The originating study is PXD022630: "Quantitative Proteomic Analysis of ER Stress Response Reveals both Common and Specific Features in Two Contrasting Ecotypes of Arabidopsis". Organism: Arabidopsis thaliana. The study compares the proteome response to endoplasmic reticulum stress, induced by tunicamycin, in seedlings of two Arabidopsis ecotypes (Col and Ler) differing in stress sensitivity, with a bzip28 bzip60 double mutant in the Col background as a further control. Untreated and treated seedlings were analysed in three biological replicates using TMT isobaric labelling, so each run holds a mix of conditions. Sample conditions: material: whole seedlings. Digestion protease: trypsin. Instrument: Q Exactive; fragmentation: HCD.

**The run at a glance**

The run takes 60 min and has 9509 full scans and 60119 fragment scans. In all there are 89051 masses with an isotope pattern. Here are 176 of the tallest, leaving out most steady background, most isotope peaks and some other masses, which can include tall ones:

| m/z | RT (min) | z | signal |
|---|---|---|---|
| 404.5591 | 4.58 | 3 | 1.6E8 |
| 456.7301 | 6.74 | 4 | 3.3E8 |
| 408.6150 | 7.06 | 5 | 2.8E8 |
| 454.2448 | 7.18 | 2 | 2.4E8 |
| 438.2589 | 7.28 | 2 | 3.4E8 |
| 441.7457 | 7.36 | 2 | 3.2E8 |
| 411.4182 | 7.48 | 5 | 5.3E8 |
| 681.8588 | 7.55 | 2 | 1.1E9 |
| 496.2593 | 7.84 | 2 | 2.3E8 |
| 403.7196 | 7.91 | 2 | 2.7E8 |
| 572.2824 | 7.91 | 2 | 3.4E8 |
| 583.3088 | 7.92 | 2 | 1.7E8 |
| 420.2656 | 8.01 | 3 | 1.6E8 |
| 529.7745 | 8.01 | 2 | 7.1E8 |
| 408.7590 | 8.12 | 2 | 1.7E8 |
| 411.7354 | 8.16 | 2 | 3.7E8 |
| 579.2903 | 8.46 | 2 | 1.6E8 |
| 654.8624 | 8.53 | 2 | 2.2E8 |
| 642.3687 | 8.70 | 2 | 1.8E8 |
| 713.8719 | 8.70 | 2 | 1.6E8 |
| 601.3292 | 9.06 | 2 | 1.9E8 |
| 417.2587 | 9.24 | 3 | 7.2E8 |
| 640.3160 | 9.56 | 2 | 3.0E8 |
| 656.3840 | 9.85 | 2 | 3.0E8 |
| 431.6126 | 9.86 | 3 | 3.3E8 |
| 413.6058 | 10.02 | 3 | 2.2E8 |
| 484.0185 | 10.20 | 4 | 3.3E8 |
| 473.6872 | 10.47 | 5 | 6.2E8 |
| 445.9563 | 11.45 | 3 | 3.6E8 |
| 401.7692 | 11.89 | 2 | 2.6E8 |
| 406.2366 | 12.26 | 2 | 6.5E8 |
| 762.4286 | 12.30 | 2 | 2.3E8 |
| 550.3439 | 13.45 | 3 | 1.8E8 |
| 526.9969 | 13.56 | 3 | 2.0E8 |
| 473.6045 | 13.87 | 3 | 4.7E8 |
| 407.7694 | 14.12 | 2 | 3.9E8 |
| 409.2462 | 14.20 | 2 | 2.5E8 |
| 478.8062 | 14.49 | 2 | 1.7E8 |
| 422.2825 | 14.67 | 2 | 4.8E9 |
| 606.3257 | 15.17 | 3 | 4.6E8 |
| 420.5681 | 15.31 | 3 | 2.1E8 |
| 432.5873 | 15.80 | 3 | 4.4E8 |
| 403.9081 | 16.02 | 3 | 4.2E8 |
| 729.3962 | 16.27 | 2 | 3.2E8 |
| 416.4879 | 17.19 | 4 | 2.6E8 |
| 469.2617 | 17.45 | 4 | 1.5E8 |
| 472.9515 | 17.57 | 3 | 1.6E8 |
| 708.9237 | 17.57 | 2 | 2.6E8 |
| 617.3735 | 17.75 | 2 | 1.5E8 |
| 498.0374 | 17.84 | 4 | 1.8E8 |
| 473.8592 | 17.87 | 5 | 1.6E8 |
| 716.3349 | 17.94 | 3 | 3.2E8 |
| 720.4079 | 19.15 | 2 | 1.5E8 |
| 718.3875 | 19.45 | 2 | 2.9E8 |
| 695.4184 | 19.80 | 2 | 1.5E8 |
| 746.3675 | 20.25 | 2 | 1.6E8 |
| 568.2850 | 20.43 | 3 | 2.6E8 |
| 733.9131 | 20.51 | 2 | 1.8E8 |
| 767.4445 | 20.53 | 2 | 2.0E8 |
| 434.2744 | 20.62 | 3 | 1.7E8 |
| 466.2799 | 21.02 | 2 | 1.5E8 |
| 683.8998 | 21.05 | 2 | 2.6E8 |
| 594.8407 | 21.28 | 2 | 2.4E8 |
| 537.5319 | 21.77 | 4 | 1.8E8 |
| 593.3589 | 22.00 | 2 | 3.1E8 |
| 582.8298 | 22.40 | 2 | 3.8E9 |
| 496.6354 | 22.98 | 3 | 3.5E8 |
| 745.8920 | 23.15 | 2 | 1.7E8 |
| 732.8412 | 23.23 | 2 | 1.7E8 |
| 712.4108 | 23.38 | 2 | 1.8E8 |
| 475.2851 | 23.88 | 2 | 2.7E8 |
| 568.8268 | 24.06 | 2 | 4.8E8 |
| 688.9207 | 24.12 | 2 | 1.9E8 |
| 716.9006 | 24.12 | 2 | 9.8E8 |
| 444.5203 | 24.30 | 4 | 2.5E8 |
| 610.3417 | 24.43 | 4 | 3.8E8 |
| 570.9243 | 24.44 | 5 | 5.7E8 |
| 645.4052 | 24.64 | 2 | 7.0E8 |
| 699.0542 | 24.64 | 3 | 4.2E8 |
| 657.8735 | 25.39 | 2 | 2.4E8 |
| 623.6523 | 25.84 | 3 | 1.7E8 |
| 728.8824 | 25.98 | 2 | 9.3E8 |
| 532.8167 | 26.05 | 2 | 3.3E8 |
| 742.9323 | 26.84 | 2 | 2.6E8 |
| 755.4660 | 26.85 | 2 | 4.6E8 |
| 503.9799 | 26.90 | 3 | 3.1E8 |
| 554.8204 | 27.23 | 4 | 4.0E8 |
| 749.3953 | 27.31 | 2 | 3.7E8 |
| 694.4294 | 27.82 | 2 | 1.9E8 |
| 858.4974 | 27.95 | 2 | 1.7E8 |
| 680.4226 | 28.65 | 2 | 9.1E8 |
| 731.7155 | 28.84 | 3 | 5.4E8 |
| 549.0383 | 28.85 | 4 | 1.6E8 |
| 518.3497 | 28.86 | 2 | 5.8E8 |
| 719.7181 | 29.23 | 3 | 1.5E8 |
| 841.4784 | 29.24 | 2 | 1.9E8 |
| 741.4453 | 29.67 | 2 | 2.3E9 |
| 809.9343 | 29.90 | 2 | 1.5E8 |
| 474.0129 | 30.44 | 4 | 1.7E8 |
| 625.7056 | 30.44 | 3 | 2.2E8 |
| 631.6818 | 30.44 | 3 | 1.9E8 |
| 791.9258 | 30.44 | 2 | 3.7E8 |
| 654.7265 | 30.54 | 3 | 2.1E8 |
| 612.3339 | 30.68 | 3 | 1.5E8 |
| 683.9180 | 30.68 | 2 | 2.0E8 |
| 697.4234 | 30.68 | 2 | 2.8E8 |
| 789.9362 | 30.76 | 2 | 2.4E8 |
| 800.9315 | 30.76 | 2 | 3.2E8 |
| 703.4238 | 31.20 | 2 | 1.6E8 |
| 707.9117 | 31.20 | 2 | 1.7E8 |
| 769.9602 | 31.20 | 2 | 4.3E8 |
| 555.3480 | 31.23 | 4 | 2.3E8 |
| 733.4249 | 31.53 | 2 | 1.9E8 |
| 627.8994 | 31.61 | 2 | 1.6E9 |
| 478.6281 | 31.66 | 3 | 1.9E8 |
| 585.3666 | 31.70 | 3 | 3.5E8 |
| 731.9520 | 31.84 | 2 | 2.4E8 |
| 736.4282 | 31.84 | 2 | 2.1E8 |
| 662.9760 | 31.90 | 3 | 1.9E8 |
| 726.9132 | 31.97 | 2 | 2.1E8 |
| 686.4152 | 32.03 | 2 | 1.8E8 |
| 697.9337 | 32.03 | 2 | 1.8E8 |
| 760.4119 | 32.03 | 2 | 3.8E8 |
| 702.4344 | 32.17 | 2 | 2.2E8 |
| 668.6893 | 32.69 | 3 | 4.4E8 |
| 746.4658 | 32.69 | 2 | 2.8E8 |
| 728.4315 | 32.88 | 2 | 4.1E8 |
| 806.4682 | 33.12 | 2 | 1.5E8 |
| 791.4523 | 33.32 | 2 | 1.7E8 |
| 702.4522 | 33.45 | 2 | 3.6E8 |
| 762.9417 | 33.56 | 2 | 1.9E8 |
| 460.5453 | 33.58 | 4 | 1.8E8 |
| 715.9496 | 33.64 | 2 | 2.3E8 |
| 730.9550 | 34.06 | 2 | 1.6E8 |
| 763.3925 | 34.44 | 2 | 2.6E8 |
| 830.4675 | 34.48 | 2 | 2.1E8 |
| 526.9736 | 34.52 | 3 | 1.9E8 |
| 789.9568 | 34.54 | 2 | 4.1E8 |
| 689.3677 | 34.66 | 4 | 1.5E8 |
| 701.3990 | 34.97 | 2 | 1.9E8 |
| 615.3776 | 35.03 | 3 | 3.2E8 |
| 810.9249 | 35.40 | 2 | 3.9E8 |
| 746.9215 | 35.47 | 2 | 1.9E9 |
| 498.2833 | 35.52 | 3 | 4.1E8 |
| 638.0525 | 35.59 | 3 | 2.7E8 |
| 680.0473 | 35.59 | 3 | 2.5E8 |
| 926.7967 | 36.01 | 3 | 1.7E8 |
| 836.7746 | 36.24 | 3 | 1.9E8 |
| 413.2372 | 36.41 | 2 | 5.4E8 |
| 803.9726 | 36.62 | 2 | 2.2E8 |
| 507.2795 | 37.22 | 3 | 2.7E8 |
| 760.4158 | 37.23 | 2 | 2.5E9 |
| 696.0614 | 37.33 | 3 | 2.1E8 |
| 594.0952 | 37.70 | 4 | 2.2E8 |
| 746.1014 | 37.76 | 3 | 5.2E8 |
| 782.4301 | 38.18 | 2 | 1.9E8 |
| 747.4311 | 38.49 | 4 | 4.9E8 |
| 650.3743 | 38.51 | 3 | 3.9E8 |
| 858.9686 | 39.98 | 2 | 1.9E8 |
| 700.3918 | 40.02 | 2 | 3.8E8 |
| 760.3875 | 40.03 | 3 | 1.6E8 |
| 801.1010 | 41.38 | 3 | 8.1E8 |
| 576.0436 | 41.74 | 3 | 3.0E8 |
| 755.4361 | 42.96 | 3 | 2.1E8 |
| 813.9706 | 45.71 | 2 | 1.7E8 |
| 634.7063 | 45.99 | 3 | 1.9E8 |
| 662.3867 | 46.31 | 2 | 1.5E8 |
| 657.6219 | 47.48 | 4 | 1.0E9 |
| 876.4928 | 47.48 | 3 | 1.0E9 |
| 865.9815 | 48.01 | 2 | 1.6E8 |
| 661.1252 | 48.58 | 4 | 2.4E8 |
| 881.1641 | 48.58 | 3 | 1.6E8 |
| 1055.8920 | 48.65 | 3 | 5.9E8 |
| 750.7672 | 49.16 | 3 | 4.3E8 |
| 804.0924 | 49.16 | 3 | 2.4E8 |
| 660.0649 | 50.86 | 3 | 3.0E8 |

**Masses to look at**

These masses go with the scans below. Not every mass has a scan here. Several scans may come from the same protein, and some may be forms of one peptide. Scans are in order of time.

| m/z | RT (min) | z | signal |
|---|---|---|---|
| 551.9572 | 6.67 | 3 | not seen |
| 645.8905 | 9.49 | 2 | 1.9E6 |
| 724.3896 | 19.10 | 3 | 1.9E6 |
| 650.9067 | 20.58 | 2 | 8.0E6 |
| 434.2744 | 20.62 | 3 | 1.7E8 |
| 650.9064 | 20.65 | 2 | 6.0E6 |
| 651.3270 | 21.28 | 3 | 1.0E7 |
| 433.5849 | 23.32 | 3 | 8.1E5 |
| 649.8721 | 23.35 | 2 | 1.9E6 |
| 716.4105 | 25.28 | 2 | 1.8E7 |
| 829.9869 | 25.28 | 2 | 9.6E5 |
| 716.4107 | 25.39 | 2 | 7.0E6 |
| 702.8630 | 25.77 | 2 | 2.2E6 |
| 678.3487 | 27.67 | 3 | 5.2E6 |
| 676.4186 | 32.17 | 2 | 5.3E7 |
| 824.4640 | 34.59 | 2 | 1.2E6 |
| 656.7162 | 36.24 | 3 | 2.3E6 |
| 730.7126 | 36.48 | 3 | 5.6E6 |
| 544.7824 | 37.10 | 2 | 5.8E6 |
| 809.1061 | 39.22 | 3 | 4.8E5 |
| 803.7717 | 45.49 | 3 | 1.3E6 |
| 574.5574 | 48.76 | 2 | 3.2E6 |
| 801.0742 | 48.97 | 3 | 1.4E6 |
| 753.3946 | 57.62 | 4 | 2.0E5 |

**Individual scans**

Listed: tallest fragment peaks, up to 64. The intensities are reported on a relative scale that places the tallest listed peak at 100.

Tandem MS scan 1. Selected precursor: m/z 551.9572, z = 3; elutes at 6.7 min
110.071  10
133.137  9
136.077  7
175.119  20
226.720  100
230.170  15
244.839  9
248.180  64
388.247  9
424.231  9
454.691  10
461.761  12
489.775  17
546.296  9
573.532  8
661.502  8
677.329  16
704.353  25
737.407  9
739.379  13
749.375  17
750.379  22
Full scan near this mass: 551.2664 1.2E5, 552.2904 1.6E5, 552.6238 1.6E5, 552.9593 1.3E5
Peptide matches: no peptide assigned

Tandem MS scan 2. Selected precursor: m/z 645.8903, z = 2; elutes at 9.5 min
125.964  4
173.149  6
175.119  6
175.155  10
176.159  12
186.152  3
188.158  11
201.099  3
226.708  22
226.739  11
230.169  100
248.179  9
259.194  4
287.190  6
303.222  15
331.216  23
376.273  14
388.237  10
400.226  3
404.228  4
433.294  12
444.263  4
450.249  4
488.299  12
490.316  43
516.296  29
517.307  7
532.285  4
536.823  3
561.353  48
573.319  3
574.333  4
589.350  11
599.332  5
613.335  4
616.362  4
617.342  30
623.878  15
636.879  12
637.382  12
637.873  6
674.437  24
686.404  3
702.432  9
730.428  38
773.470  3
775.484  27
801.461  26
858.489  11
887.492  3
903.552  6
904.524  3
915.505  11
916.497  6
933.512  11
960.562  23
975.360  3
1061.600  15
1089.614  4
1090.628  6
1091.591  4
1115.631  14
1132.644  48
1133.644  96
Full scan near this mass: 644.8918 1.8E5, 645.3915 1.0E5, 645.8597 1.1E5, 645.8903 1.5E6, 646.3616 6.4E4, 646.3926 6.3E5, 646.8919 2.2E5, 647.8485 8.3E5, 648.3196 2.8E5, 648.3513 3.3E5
Peptide matches:
1. (+229.16)-TGQTLAGGK(+229.16) [secure]
Protein: Ribokinase (RBSK, A1A6H3)
Matched peaks: 376.273: y1 | 433.294: y2 | 490.316: y3 | 561.353: y4 | 674.437: y5 | 775.484: y6 | 960.562: y8 | 331.216: b1 | 388.237: b2 | 516.296: b3 | 617.342: b4 | 730.428: b5 | 801.461: b6 | 858.489: b7 | 915.505: b8 | 599.332: b4-H2O | 303.222: a1 | 488.299: a3 | 589.350: a4 | 702.432: a5 | 773.470: a6 | 636.879: prec-H2O++ | 637.382: prec-NH3++ | 230.169: whole tag | 517.307: b3 13C | 637.873: prec-NH3++ 13C | 916.497: b8 13C

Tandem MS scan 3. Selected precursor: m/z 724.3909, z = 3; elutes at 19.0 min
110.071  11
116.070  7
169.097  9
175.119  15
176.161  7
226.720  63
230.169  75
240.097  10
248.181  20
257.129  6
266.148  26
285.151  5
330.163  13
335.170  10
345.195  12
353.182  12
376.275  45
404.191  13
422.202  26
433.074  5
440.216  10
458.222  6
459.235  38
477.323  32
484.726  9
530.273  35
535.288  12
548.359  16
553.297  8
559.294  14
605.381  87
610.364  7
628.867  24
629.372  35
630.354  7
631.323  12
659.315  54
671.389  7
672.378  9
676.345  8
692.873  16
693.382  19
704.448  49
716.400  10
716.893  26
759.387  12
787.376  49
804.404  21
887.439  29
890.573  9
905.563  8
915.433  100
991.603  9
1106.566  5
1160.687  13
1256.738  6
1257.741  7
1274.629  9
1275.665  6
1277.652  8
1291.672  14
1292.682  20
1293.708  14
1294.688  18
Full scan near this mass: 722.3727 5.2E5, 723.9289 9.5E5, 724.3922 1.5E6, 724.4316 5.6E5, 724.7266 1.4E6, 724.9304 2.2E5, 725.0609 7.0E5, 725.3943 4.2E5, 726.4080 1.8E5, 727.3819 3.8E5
Peptide matches:
1. (+229.16)-GGDAEQQPPASSLVGATK(+229.16) [secure]
Protein: Eukaryotic translation initiation factor 5B (AT9943_LOCUS5686, A0A7G2E3E1)
Matched peaks: 376.275: y1 | 477.323: y2 | 548.359: y3 | 605.381: y4 | 704.448: y5 | 991.603: y8 | 1256.738: y11 | 628.867: y11++ | 459.235: b3 | 530.273: b4 | 659.315: b5 | 787.376: b6 | 915.433: b7 | 631.323: a5 | 759.387: a6 | 887.439: a7 | 169.097: int. PA | 266.148: int. PPA | 353.182: int. PPAS | 440.216: int. PPASS | 553.297: int. PPASSL | 230.169: whole tag | 629.372: y11++ 13C | 1257.741: y11 13C

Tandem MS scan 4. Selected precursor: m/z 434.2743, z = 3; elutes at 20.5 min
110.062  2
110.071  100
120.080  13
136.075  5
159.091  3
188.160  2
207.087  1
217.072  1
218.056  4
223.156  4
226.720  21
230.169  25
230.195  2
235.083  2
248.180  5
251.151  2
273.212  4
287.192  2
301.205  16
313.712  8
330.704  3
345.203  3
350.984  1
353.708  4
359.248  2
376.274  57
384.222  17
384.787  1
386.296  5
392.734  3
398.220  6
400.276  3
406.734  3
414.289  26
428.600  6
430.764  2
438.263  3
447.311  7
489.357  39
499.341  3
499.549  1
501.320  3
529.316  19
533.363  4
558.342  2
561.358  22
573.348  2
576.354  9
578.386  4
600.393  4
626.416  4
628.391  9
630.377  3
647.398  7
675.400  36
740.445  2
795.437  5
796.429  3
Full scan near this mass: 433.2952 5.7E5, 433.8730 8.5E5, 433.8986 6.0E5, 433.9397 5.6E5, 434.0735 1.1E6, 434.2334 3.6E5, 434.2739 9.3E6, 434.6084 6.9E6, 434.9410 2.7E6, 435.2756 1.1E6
Peptide matches:
1. (+229.16)-ALFNHLK(+229.16) [secure]
Protein: Large ribosomal subunit protein uL13c (RPL13, Q9SYL9)
Matched peaks: 376.274: y1 | 489.357: y2 | 626.416: y3 | 313.712: y3++ | 301.205: b1 | 414.289: b2 | 561.358: b3 | 675.400: b4 | 406.734: b5++ | 359.248: y1-NH3 | 795.437: b5-NH3 | 398.220: b5-NH3++ | 273.212: a1 | 386.296: a2 | 533.363: a3 | 647.398: a4 | 428.600: prec-NH3+++ | 223.156: int. HL-CO | 251.151: int. HL | 110.071: imm(H) | 120.080: imm(F) | 230.169: whole tag | 796.429: b5-NH3 13C

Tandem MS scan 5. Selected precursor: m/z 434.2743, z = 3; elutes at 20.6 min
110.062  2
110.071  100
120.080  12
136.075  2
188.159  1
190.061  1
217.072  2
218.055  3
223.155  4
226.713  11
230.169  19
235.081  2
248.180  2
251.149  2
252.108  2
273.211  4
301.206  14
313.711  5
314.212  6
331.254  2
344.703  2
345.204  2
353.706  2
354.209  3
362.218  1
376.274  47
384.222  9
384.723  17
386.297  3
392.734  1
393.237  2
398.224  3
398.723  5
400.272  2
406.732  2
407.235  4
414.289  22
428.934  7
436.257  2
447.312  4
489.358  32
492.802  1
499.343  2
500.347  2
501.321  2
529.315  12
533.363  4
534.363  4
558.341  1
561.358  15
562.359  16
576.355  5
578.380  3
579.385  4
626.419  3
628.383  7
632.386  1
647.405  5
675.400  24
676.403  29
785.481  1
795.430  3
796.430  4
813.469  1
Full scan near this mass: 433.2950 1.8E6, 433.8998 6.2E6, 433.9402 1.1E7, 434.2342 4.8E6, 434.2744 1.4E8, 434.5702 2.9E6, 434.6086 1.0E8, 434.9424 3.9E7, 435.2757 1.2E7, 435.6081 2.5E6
The same precursor as scan 4 and at about the same time. Shared peaks include scan 4's b2, b3, b4, b5++, y1, y2, y3 and y3++.
Peptide matches:
1. (+229.16)-ALFNHLK(+229.16) [secure]
Protein: Large ribosomal subunit protein uL13c (RPL13, Q9SYL9)
Matched peaks: 376.274: y1 | 489.358: y2 | 626.419: y3 | 313.711: y3++ | 301.206: b1 | 414.289: b2 | 561.358: b3 | 675.400: b4 | 406.732: b5++ | 362.218: y4-NH3++ | 795.430: b5-NH3 | 273.211: a1 | 386.297: a2 | 533.363: a3 | 647.405: a4 | 223.155: int. HL-CO | 251.149: int. HL | 252.108: int. NH | 110.071: imm(H) | 120.080: imm(F) | 230.169: whole tag

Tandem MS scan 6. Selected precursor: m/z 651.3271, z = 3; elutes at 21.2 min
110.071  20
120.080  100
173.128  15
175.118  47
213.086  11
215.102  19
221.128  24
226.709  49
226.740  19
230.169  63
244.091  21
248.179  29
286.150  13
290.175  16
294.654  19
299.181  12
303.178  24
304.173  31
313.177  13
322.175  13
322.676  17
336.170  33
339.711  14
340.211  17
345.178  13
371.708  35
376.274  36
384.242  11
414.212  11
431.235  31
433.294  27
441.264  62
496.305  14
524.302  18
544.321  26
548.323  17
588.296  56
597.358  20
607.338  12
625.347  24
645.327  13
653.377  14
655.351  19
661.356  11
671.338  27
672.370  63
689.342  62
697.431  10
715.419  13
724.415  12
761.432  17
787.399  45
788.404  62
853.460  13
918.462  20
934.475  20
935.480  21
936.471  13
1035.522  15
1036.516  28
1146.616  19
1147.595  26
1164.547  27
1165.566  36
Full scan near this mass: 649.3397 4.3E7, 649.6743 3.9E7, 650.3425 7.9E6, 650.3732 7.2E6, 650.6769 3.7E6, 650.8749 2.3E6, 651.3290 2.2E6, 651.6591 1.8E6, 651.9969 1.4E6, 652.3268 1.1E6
Peptide matches:
1. (+229.16)-PGGM(+15.99)TVETFDQLQQR [secure]
Protein: Large ribosomal subunit protein uL13c (RPL13, Q9SYL9)
Matched peaks: 175.118: y1 | 303.178: y2 | 431.235: y3 | 544.321: y4 | 672.370: y5 | 787.399: y6 | 934.475: y7 | 1035.522: y8 | 1164.547: y9 | 384.242: b2 | 441.264: b3 | 588.296: b4 | 689.342: b5 | 788.404: b6 | 1165.566: b9 | 286.150: y2-NH3 | 414.212: y3-NH3 | 655.351: y5-NH3 | 524.302: b4-CH4SO | 625.347: b5-CH4SO | 671.338: b5-H2O | 724.415: b6-CH4SO | 853.460: b7-CH4SO | 661.356: a5 | 645.327: prec-H2O+++ | 244.091: int. DQ | 120.080: imm(F) | 230.169: whole tag | 935.480: y7 13C | 936.471: y7 13C2

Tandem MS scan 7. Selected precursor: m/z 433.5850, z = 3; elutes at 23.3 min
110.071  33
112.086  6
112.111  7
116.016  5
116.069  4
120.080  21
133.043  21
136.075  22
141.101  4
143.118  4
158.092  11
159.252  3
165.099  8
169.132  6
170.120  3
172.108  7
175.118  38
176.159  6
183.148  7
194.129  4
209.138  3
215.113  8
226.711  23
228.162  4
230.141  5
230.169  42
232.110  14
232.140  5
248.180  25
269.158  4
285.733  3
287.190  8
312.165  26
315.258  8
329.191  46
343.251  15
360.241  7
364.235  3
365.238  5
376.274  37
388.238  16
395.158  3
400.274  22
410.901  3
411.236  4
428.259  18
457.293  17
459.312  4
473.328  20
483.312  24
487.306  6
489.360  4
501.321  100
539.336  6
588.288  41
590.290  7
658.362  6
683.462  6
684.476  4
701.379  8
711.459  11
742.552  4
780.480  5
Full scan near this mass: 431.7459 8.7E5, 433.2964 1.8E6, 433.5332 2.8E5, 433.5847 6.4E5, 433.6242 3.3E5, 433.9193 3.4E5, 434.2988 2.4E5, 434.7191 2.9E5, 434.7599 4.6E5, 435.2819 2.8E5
Peptide matches:
1. (+229.16)-IGTPIC(+57.02)VPGR [secure]
Protein: Eukaryotic translation initiation factor 5B (AT9943_LOCUS5686, A0A7G2E3E1)
Matched peaks: 175.118: y1 | 232.140: y2 | 329.191: y3 | 165.099: y3++ | 428.259: y4 | 588.288: y5 | 701.379: y6 | 343.251: b1 | 400.274: b2 | 501.321: b3 | 711.459: b5 | 158.092: y1-NH3 | 215.113: y2-NH3 | 312.165: y3-NH3 | 411.236: y4-NH3 | 483.312: b3-H2O | 315.258: a1 | 473.328: a3 | 683.462: a5 | 112.086: imm(R-NH3) | 133.043: imm(C(cam)) | 230.169: whole tag | 684.476: a5 13C

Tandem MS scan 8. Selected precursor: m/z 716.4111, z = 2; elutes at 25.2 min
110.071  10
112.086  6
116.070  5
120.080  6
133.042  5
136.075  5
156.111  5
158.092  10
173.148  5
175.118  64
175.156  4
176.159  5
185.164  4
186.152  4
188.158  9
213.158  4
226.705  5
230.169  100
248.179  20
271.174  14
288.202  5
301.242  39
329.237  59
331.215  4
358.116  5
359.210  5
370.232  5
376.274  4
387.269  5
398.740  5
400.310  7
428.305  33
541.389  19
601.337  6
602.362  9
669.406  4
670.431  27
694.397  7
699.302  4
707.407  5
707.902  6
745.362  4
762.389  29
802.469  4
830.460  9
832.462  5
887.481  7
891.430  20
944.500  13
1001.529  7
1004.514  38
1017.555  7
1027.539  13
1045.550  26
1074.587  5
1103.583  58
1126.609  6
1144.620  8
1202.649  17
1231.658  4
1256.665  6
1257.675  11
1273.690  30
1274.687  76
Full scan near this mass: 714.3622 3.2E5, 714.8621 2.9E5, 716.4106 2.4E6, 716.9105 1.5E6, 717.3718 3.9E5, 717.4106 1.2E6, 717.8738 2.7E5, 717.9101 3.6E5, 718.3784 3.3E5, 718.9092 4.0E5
Peptide matches:
1. (+229.16)-VVLEC(+57.02)GGTVLR [secure]
Protein: hypothetical protein (AT9943_LOCUS8909, A0A7G2EFF7)
Matched peaks: 175.118: y1 | 288.202: y2 | 387.269: y3 | 602.362: y6 | 762.389: y7 | 891.430: y8 | 1004.514: y9 | 1103.583: y10 | 329.237: b1 | 428.305: b2 | 541.389: b3 | 670.431: b4 | 830.460: b5 | 887.481: b6 | 944.500: b7 | 1045.550: b8 | 1144.620: b9 | 158.092: y1-NH3 | 271.174: y2-NH3 | 745.362: y7-NH3 | 1027.539: b8-H2O | 1126.609: b9-H2O | 301.242: a1 | 400.310: a2 | 802.469: a5 | 1017.555: a8 | 707.407: prec-H2O++ | 707.902: prec-NH3++ | 185.164: int. VL-CO | 213.158: int. VL | 112.086: imm(R-NH3) | 133.042: imm(C(cam)) | 230.169: whole tag
Probably co-isolated: (+229.16)-EIEYPGQVLR, charge 2, m/z 716.90; its peaks: 601.337: b3 | 669.406: y6 | 832.462: y7 | 1074.587: y9

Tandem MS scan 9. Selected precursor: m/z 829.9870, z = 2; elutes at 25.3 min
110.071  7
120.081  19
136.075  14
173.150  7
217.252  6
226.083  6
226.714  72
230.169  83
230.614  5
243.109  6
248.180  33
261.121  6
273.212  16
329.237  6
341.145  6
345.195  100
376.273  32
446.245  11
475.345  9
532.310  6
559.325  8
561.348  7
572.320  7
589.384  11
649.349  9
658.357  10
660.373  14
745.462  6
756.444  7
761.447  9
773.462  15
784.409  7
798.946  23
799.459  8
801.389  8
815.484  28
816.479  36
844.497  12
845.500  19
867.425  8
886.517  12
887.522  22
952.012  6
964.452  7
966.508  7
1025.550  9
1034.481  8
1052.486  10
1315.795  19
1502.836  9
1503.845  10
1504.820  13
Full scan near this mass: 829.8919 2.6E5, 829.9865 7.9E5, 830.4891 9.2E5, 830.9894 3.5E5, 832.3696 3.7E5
Peptide matches:
1. (+229.16)-N(+0.98)TITIAPENVK(+229.16) [secure]
Protein: Lectin-like protein LEC (LEC, Q9LJR2)
Matched peaks: 376.273: y1 | 475.345: y2 | 589.384: y3 | 815.484: y5 | 886.517: y6 | 345.195: b1 | 446.245: b2 | 559.325: b3 | 660.373: b4 | 773.462: b5 | 844.497: b6 | 756.444: b5-NH3 | 745.462: a5 | 341.145: int. PEN | 230.169: whole tag

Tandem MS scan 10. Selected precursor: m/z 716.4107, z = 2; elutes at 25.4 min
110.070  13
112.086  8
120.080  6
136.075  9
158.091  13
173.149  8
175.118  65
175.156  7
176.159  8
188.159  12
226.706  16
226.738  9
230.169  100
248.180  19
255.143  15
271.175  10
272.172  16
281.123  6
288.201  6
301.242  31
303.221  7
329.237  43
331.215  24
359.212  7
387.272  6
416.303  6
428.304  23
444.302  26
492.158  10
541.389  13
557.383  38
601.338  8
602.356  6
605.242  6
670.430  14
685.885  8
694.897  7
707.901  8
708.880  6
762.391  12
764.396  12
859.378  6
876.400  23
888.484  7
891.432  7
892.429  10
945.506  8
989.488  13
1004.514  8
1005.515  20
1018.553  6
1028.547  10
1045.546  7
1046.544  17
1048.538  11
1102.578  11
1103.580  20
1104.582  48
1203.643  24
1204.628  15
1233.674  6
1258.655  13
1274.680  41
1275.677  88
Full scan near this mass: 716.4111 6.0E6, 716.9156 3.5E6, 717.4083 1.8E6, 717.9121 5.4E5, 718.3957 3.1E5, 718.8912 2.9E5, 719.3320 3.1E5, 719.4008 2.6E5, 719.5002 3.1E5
The same precursor as scan 8 and at about the same time. Shared peaks include scan 8's y1, y2, y3, y6, y7, y8, y9 and y10.
Peptide matches:
1. (+229.16)-VVLEC(+57.02)GGTVLR [secure]
Protein: hypothetical protein (AT9943_LOCUS8909, A0A7G2EFF7)
Matched peaks: 175.118: y1 | 288.201: y2 | 387.272: y3 | 602.356: y6 | 762.391: y7 | 891.432: y8 | 1004.514: y9 | 1103.580: y10 | 329.237: b1 | 428.304: b2 | 541.389: b3 | 670.430: b4 | 1045.546: b8 | 158.091: y1-NH3 | 271.175: y2-NH3 | 301.242: a1 | 707.901: prec-NH3++ | 112.086: imm(R-NH3) | 230.169: whole tag

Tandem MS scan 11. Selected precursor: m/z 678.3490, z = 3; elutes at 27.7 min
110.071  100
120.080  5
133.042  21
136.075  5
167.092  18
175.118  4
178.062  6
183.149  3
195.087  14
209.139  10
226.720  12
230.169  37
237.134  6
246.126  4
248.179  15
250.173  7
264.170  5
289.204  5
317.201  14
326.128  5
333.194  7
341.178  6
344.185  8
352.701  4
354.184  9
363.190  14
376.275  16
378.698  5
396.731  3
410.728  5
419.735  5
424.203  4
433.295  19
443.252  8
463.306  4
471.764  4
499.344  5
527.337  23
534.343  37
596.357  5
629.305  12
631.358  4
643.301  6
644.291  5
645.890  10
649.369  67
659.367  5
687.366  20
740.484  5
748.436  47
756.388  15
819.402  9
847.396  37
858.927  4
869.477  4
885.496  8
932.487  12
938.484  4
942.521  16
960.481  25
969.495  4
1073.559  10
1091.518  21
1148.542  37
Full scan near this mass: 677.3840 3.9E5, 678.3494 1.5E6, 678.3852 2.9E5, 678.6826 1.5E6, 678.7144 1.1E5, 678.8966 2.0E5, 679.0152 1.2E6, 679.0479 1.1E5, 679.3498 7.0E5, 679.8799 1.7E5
Peptide matches:
1. (+229.16)-SPIC(+57.02)C(+57.02)IMGHVDTGK(+229.16) [secure]
Protein: Eukaryotic translation initiation factor 5B (AT9943_LOCUS5686, A0A7G2E3E1)
Matched peaks: 376.275: y1 | 433.295: y2 | 534.343: y3 | 649.369: y4 | 748.436: y5 | 885.496: y6 | 443.252: y6++ | 942.521: y7 | 471.764: y7++ | 1073.559: y8 | 858.927: y13++ | 317.201: b1 | 527.337: b3 | 687.366: b4 | 847.396: b5 | 960.481: b6 | 1091.518: b7 | 1148.542: b8 | 643.301: b9++ | 631.358: y4-H2O | 289.204: a1 | 499.344: a3 | 659.367: a4 | 819.402: a5 | 932.487: a6 | 167.092: int. GH-CO | 195.087: int. GH | 209.139: int. HV-CO | 237.134: int. HV | 326.128: int. MGH | 644.291: int. PIC(+57.02)C(+57.02)I | 110.071: imm(H) | 133.042: imm(C(cam)) | 230.169: whole tag

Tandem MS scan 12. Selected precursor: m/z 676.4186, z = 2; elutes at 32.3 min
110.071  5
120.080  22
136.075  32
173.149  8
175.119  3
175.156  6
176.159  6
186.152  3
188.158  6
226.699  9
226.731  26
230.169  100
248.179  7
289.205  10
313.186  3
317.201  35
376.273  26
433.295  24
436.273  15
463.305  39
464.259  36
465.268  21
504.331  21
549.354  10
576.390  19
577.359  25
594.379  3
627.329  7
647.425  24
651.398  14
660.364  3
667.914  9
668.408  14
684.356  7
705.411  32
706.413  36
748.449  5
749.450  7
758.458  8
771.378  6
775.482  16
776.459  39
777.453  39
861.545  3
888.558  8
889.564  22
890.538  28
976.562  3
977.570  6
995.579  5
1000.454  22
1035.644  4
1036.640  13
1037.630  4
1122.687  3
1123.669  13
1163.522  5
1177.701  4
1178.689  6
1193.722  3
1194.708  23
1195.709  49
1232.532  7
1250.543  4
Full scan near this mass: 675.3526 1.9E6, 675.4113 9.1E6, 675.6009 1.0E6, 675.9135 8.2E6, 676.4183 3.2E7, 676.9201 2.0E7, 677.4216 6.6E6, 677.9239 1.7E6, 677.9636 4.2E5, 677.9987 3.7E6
Peptide matches:
1. (+229.16)-SFLQAISK(+229.16) [secure]
Protein: Eukaryotic translation initiation factor 3 subunit H (TIF3H1, Q9C5Z2)
Matched peaks: 376.273: y1 | 463.305: y2 | 576.390: y3 | 647.425: y4 | 775.482: y5 | 888.558: y6 | 1035.644: y7 | 317.201: b1 | 577.359: b3 | 705.411: b4 | 976.562: b7 | 289.205: a1 | 436.273: a2 | 549.354: a3 | 667.914: prec-NH3++ | 313.186: int. LQA | 120.080: imm(F) | 230.169: whole tag | 668.408: prec-NH3++ 13C

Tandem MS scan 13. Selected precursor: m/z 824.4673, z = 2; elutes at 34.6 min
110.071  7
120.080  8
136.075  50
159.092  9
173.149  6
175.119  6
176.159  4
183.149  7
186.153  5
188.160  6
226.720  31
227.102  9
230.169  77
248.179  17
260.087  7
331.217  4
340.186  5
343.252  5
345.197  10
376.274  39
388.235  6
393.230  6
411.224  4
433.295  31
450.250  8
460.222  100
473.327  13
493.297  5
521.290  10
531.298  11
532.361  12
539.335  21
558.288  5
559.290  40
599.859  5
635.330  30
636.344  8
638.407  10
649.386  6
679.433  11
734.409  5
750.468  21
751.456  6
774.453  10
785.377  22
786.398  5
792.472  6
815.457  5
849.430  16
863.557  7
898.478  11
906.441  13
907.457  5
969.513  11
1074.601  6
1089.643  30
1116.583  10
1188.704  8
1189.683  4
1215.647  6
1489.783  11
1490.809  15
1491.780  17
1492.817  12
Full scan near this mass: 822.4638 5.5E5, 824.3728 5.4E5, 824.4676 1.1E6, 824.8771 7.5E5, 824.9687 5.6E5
Peptide matches:
1. (+229.16)-DDVPEIAFVGK(+229.16) [secure]
Protein: Eukaryotic translation initiation factor 5B (AT9943_LOCUS5686, A0A7G2E3E1)
Matched peaks: 376.274: y1 | 433.295: y2 | 532.361: y3 | 679.433: y4 | 750.468: y5 | 863.557: y6 | 1089.643: y8 | 1188.704: y9 | 345.197: b1 | 460.222: b2 | 559.290: b3 | 785.377: b5 | 898.478: b6 | 969.513: b7 | 1116.583: b8 | 1215.647: b9 | 531.298: a3 | 815.457: prec-H2O++ | 227.102: int. PE | 340.186: int. PEI | 411.224: int. PEIA | 558.288: int. PEIAF | 120.080: imm(F) | 230.169: whole tag

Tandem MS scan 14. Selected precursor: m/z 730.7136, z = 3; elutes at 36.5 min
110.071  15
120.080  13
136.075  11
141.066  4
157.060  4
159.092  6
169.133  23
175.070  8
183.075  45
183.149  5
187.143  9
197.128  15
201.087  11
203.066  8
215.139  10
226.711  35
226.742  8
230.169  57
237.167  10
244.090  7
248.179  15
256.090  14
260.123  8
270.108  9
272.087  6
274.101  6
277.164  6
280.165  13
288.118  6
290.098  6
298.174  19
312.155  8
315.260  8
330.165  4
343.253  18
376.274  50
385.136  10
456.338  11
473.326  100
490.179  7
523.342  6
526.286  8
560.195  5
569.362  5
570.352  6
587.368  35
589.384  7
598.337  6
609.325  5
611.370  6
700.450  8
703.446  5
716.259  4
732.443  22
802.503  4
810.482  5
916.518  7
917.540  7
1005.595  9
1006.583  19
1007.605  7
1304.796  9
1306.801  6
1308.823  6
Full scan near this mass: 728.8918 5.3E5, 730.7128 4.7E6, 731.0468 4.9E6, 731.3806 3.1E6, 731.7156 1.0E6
Peptide matches:
1. (+42.01)-SASDSTSSLPVTLDSINPK(+229.16) [probable]
Protein: Alanine aminotransferase 2, mitochondrial (ALAAT2, Q9LDV4)
Matched peaks: 376.274: y1 | 473.326: y2 | 237.167: y2++ | 587.368: y3 | 700.450: y4 | 201.087: b2 | 288.118: b3 | 490.179: b5 | 569.362: y3-H2O | 183.075: b2-H2O | 270.108: b3-H2O | 385.136: b4-H2O | 260.123: a3 | 256.090: int. ASD-H2O | 272.087: int. SDS-H2O | 274.101: int. ASD | 280.165: int. SLP-H2O | 290.098: int. SDS | 298.174: int. SLP | 312.155: int. TLD-H2O | 330.165: int. TLD | 526.286: int. PVTLD | 230.169: whole tag

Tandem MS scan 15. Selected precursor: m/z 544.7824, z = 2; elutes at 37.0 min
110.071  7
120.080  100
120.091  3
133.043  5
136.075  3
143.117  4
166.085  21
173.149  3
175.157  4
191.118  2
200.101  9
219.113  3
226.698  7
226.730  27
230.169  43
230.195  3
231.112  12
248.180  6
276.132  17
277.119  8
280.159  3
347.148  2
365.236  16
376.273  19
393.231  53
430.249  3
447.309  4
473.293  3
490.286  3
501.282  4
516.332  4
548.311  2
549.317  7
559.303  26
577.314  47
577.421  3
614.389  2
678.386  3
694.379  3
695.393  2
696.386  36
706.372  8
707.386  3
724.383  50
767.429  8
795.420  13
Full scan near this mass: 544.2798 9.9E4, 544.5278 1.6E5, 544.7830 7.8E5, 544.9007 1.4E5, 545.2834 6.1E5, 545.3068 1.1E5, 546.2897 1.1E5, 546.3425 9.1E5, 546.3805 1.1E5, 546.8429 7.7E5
Peptide matches:
1. (+229.16)-YPSFAQF [secure]
Protein: hypothetical protein (AT9943_LOCUS8909, A0A7G2EFF7)
Matched peaks: 166.085: y1 | 393.231: b1 | 490.286: b2 | 577.314: b3 | 724.383: b4 | 795.420: b5 | 276.132: y2-H2O | 277.119: y2-NH3 | 559.303: b3-H2O | 706.372: b4-H2O | 365.236: a1 | 549.317: a3 | 696.386: a4 | 767.429: a5 | 191.118: int. FA-CO | 200.101: int. AQ | 219.113: int. FA | 120.080: imm(F) | 136.075: imm(Y) | 230.169: whole tag | 707.386: b4-H2O 13C

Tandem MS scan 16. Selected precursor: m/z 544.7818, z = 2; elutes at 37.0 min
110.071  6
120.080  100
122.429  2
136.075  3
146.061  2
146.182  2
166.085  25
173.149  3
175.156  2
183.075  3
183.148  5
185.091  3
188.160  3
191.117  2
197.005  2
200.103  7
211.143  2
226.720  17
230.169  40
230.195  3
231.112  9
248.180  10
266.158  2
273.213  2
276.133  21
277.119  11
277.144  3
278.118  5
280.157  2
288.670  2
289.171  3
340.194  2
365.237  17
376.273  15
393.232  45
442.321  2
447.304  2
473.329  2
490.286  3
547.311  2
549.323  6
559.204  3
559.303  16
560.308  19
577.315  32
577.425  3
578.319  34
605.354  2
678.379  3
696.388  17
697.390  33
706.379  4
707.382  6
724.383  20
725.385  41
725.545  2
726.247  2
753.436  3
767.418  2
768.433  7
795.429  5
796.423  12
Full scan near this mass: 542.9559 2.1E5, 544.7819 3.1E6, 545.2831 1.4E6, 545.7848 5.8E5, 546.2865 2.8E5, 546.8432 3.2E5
The same precursor as scan 15 and at about the same time. Recurring here: that scan's b1, b2, b3, b4 and y1.
Peptide matches:
1. (+229.16)-YPSFAQF [secure]
Protein: hypothetical protein (AT9943_LOCUS8909, A0A7G2EFF7)
Matched peaks: 166.085: y1 | 393.232: b1 | 490.286: b2 | 577.315: b3 | 724.383: b4 | 276.133: y2-H2O | 277.119: y2-NH3 | 559.303: b3-H2O | 706.379: b4-H2O | 365.237: a1 | 549.323: a3 | 696.388: a4 | 185.091: int. PS | 200.103: int. AQ | 120.080: imm(F) | 136.075: imm(Y) | 230.169: whole tag | 278.118: y2-NH3 13C

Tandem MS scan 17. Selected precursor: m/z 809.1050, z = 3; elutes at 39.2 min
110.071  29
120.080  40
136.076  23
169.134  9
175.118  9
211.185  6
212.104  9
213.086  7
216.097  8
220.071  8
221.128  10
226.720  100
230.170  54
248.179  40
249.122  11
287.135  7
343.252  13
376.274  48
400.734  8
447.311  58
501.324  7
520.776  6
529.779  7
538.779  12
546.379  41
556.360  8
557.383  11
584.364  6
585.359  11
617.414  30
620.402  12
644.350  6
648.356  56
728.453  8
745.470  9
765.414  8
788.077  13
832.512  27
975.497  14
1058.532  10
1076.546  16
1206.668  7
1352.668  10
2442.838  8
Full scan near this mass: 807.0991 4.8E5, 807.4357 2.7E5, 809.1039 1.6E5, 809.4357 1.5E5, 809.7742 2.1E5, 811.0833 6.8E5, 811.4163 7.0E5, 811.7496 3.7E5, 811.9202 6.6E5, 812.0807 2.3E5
Peptide matches:
1. (+229.16)-LTGM(+15.99)PTETFEQISQAVAK(+229.16) [secure]
Protein: Ribokinase (RBSK, A1A6H3)
Matched peaks: 376.274: y1 | 447.311: y2 | 546.379: y3 | 617.414: y4 | 745.470: y5 | 832.512: y6 | 343.252: b1 | 501.324: b3 | 648.356: b4 | 975.497: b7 | 1076.546: b8 | 728.453: y5-NH3 | 584.364: b4-CH4SO | 1058.532: b8-H2O | 216.097: int. SQ | 221.128: int. TF-CO | 249.122: int. TF | 287.135: int. SQA | 120.080: imm(F) | 230.170: whole tag

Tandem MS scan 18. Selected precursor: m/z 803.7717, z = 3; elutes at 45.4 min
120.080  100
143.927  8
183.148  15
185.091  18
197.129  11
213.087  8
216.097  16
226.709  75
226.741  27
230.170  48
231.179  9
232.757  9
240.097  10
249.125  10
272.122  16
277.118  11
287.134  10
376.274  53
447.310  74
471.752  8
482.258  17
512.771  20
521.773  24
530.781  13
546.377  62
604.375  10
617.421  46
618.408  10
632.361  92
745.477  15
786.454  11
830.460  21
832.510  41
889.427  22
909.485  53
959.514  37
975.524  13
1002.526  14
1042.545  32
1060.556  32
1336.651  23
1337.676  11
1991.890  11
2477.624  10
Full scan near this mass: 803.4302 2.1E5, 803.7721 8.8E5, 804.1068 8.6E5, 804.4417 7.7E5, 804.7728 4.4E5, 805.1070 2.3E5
Against scan 17, the neutral mass is about 16.00 Da lighter. Recurring here: that scan's y1, y2, y3, y4, y5 and y6. Shifted by that mass: scan 17's b4 to 632.361, b7 to 959.514, b8 to 1060.556.
Peptide matches:
1. (+229.16)-LTGMPTETFEQISQAVAK(+229.16) [secure]
Protein: Ribokinase (RBSK, A1A6H3)
Matched peaks: 376.274: y1 | 447.310: y2 | 546.377: y3 | 617.421: y4 | 745.477: y5 | 832.510: y6 | 632.361: b4 | 830.460: b6 | 959.514: b7 | 1060.556: b8 | 1336.651: b10 | 1042.545: b8-H2O | 604.375: a4 | 216.097: int. SQ | 249.125: int. TF | 277.118: int. FE | 287.134: int. SQA | 120.080: imm(F) | 230.170: whole tag | 1337.676: b10 13C

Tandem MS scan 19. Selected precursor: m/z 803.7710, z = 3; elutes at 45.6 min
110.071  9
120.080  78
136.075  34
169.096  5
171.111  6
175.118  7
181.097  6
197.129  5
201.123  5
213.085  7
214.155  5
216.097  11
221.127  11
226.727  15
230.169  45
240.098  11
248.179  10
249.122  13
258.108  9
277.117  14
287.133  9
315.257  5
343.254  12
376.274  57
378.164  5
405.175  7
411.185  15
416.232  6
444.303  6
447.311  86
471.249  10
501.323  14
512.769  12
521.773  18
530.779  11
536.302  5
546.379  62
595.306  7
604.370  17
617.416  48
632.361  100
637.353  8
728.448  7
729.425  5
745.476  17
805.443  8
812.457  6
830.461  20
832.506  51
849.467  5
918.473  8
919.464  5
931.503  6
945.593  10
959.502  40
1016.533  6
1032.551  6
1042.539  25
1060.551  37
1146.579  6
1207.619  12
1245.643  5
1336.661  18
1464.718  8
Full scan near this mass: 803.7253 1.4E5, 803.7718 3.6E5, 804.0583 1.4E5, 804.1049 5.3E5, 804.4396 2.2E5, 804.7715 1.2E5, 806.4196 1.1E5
Same precursor as scan 18 and at about the same time. Recurring here: that scan's b8, b10, y1, y2, y3, y4, y5 and y6.
Peptide matches:
1. (+229.16)-LTGMPTETFEQISQAVAK(+229.16) [secure]
Protein: Ribokinase (RBSK, A1A6H3)
Matched peaks: 376.274: y1 | 447.311: y2 | 546.379: y3 | 617.416: y4 | 745.476: y5 | 832.506: y6 | 945.593: y7 | 343.254: b1 | 444.303: b2 | 501.323: b3 | 632.361: b4 | 830.461: b6 | 959.502: b7 | 1060.551: b8 | 1207.619: b9 | 1336.661: b10 | 1464.718: b11 | 728.448: y5-NH3 | 812.457: b6-H2O | 1042.539: b8-H2O | 315.257: a1 | 604.370: a4 | 931.503: a7 | 1032.551: a8 | 171.111: int. AV | 201.123: int. IS | 216.097: int. SQ | 221.127: int. TF-CO | 240.098: int. EQ-H2O | 249.122: int. TF | 258.108: int. EQ | 277.117: int. FE | 287.133: int. SQA | 378.164: int. ETF | 405.175: int. FEQ | 120.080: imm(F) | 230.169: whole tag

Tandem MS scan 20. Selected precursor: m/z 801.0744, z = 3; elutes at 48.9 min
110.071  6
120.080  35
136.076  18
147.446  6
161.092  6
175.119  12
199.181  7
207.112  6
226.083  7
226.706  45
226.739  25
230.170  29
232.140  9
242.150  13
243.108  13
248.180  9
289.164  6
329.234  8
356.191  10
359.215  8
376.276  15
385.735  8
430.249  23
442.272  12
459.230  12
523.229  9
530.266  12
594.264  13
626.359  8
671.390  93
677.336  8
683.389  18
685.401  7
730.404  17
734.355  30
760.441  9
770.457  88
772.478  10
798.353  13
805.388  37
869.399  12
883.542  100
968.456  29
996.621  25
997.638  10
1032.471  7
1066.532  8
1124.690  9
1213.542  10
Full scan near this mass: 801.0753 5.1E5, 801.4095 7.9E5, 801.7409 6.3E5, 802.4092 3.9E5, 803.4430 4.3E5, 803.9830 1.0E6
Peptide matches:
1. (+229.16)-VLNDVLLQNMYAGFAGSM(+15.99)GR [secure]
Protein: Lectin-like protein LEC (LEC, Q9LJR2)
Matched peaks: 175.119: y1 | 232.140: y2 | 523.229: y5 | 594.264: y6 | 798.353: y8 | 869.399: y9 | 329.234: b1 | 671.390: b4 | 770.457: b5 | 883.542: b6 | 996.621: b7 | 1124.690: b8 | 459.230: y5-CH4SO | 530.266: y6-CH4SO | 677.336: y7-CH4SO | 734.355: y8-CH4SO | 805.388: y9-CH4SO | 968.456: y10-CH4SO | 1213.542: y12-CH4SO | 242.150: int. LQ | 243.108: int. QN | 356.191: int. LQN | 120.080: imm(F) | 136.076: imm(Y) | 230.170: whole tag | 997.638: b7 13C

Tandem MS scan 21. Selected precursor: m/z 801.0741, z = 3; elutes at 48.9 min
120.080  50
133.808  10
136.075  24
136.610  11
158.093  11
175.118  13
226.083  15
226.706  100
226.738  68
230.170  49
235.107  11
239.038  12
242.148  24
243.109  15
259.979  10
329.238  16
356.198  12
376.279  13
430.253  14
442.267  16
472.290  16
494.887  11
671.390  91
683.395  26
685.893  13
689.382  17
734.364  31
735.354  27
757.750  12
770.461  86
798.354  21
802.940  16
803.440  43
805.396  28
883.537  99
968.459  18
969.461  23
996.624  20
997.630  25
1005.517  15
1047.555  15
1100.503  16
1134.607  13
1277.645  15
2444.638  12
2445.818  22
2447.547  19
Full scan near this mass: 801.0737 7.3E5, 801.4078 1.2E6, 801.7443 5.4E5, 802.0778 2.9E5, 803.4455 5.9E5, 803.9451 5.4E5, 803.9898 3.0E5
The same precursor as scan 20 and at about the same time. The peaks in common include scan 20's b1, b4, b5, b6, b7, y1 and y8.
Peptide matches:
1. (+229.16)-VLNDVLLQNMYAGFAGSM(+15.99)GR [favoured]
2. (+229.16)-VLNDVLLQNM(+15.99)YAGFAGSMGR [outside chance]
Positional isomers that this scan does not fully resolve.
Protein: Lectin-like protein LEC (LEC, Q9LJR2)
Matched peaks for the first candidate: 175.118: y1 | 798.354: y8 | 329.238: b1 | 671.390: b4 | 770.461: b5 | 883.537: b6 | 996.624: b7 | 158.093: y1-NH3 | 734.364: y8-CH4SO | 805.396: y9-CH4SO | 968.459: y10-CH4SO | 120.080: imm(F) | 136.075: imm(Y) | 230.170: whole tag | 735.354: y8-CH4SO 13C | 997.630: b7 13C

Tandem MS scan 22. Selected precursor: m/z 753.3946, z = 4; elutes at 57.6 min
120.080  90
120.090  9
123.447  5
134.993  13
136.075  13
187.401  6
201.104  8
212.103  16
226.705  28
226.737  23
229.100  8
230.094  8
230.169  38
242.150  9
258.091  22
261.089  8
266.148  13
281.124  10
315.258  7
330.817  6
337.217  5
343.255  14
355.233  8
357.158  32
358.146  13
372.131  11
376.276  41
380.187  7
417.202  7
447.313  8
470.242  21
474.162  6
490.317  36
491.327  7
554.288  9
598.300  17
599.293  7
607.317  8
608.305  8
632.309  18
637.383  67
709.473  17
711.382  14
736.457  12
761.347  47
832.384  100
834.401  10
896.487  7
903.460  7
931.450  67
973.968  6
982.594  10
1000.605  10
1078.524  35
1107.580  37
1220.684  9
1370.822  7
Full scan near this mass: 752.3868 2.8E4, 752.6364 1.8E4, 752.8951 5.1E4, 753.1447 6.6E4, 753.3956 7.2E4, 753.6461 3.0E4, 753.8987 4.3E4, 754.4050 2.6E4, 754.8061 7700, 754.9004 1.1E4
Peptide matches:
1. (+229.16)-ESADEAVFPC(+57.02)VLQILPNC(+57.02)VFNK(+229.16) via the M+2 peak [secure]
Protein: Eukaryotic translation initiation factor 5B (AT9943_LOCUS5686, A0A7G2E3E1)
Matched peaks: 376.276: y1 | 490.317: y2 | 637.383: y3 | 736.457: y4 | 896.487: y5 | 1107.580: y7 | 554.288: y7++ | 1220.684: y8 | 632.309: b4 | 761.347: b5 | 832.384: b6 | 931.450: b7 | 1078.524: b8 | 903.460: a7 | 212.103: int. PN | 230.094: int. PC(+57.02)-CO | 242.150: int. LQ | 258.091: int. PC(+57.02) | 355.233: int. LQI | 357.158: int. PC(+57.02)V | 372.131: int. PNC(+57.02) | 470.242: int. PC(+57.02)VL | 598.300: int. PC(+57.02)VLQ | 711.382: int. PC(+57.02)VLQI | 120.080: imm(F) | 230.169: whole tag | 491.327: y2 13C

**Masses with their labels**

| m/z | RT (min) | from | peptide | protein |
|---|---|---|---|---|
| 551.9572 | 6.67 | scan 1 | no label | - |
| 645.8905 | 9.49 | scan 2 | (+229.16)-TGQTLAGGK(+229.16) | RBSK |
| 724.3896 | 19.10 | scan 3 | (+229.16)-GGDAEQQPPASSLVGATK(+229.16) | Eukaryotic translation initiation factor 5B (A0A7G2E3E1) |
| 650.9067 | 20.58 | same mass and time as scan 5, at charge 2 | (+229.16)-ALFNHLK(+229.16) | RPL13 |
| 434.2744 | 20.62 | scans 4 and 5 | (+229.16)-ALFNHLK(+229.16) | RPL13 |
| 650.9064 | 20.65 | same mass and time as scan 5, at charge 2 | (+229.16)-ALFNHLK(+229.16) | RPL13 |
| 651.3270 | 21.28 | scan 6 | (+229.16)-PGGM(+15.99)TVETFDQLQQR | RPL13 |
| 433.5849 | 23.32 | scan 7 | (+229.16)-IGTPIC(+57.02)VPGR | Eukaryotic translation initiation factor 5B (A0A7G2E3E1) |
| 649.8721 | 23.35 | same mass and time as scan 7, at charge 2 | (+229.16)-IGTPIC(+57.02)VPGR | Eukaryotic translation initiation factor 5B (A0A7G2E3E1) |
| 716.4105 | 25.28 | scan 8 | (+229.16)-VVLEC(+57.02)GGTVLR | hypothetical protein (A0A7G2EFF7) |
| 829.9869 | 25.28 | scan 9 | (+229.16)-N(+0.98)TITIAPENVK(+229.16) | LEC |
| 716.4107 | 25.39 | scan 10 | (+229.16)-VVLEC(+57.02)GGTVLR | hypothetical protein (A0A7G2EFF7) |
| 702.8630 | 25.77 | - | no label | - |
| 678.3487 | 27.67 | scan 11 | (+229.16)-SPIC(+57.02)C(+57.02)IMGHVDTGK(+229.16) | Eukaryotic translation initiation factor 5B (A0A7G2E3E1) |
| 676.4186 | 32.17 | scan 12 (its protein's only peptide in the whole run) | (+229.16)-SFLQAISK(+229.16) | TIF3H1 (rests on one peptide) |
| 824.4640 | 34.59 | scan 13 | (+229.16)-DDVPEIAFVGK(+229.16) | Eukaryotic translation initiation factor 5B (A0A7G2E3E1) |
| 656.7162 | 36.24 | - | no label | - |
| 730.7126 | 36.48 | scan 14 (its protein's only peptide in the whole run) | (+42.01)-SASDSTSSLPVTLDSINPK(+229.16) | ALAAT2 (rests on one peptide) |
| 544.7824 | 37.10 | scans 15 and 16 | (+229.16)-YPSFAQF | hypothetical protein (A0A7G2EFF7) |
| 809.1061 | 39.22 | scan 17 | (+229.16)-LTGM(+15.99)PTETFEQISQAVAK(+229.16) | RBSK |
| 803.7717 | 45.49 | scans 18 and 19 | (+229.16)-LTGMPTETFEQISQAVAK(+229.16) | RBSK |
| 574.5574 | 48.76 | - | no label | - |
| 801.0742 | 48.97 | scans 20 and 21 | (+229.16)-VLNDVLLQNMYAGFAGSM(+15.99)GR | LEC |
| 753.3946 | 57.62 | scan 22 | (+229.16)-ESADEAVFPC(+57.02)VLQILPNC(+57.02)VFNK(+229.16) via the M+2 peak | Eukaryotic translation initiation factor 5B (A0A7G2E3E1) |

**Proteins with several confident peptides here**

- Scans 2, 17, 18 and 19: 2 peptides of Ribokinase (RBSK, A1A6H3). These scans cover residues 99-107 and 262-279 of its 379 residues.
- Scans 3, 7, 11, 13 and 22: 5 peptides of Eukaryotic translation initiation factor 5B (AT9943_LOCUS5686, A0A7G2E3E1). These scans cover residues 10-27, 93-103, 705-718, 1157-1178 and 1195-1204 of its 1311 residues.
- Scans 4, 5 and 6: 2 peptides of Large ribosomal subunit protein uL13c (RPL13, Q9SYL9). These scans cover residues 171-185 and 207-213 of its 241 residues.
- Scans 8, 10, 15 and 16: 2 peptides of hypothetical protein (AT9943_LOCUS8909, A0A7G2EFF7). These scans cover residues 220-230 and 340-346 of its 351 residues.
- Scans 9, 20 and 21: 2 peptides of Lectin-like protein LEC (LEC, Q9LJR2). These scans cover residues 216-226 and 238-257 of its 271 residues.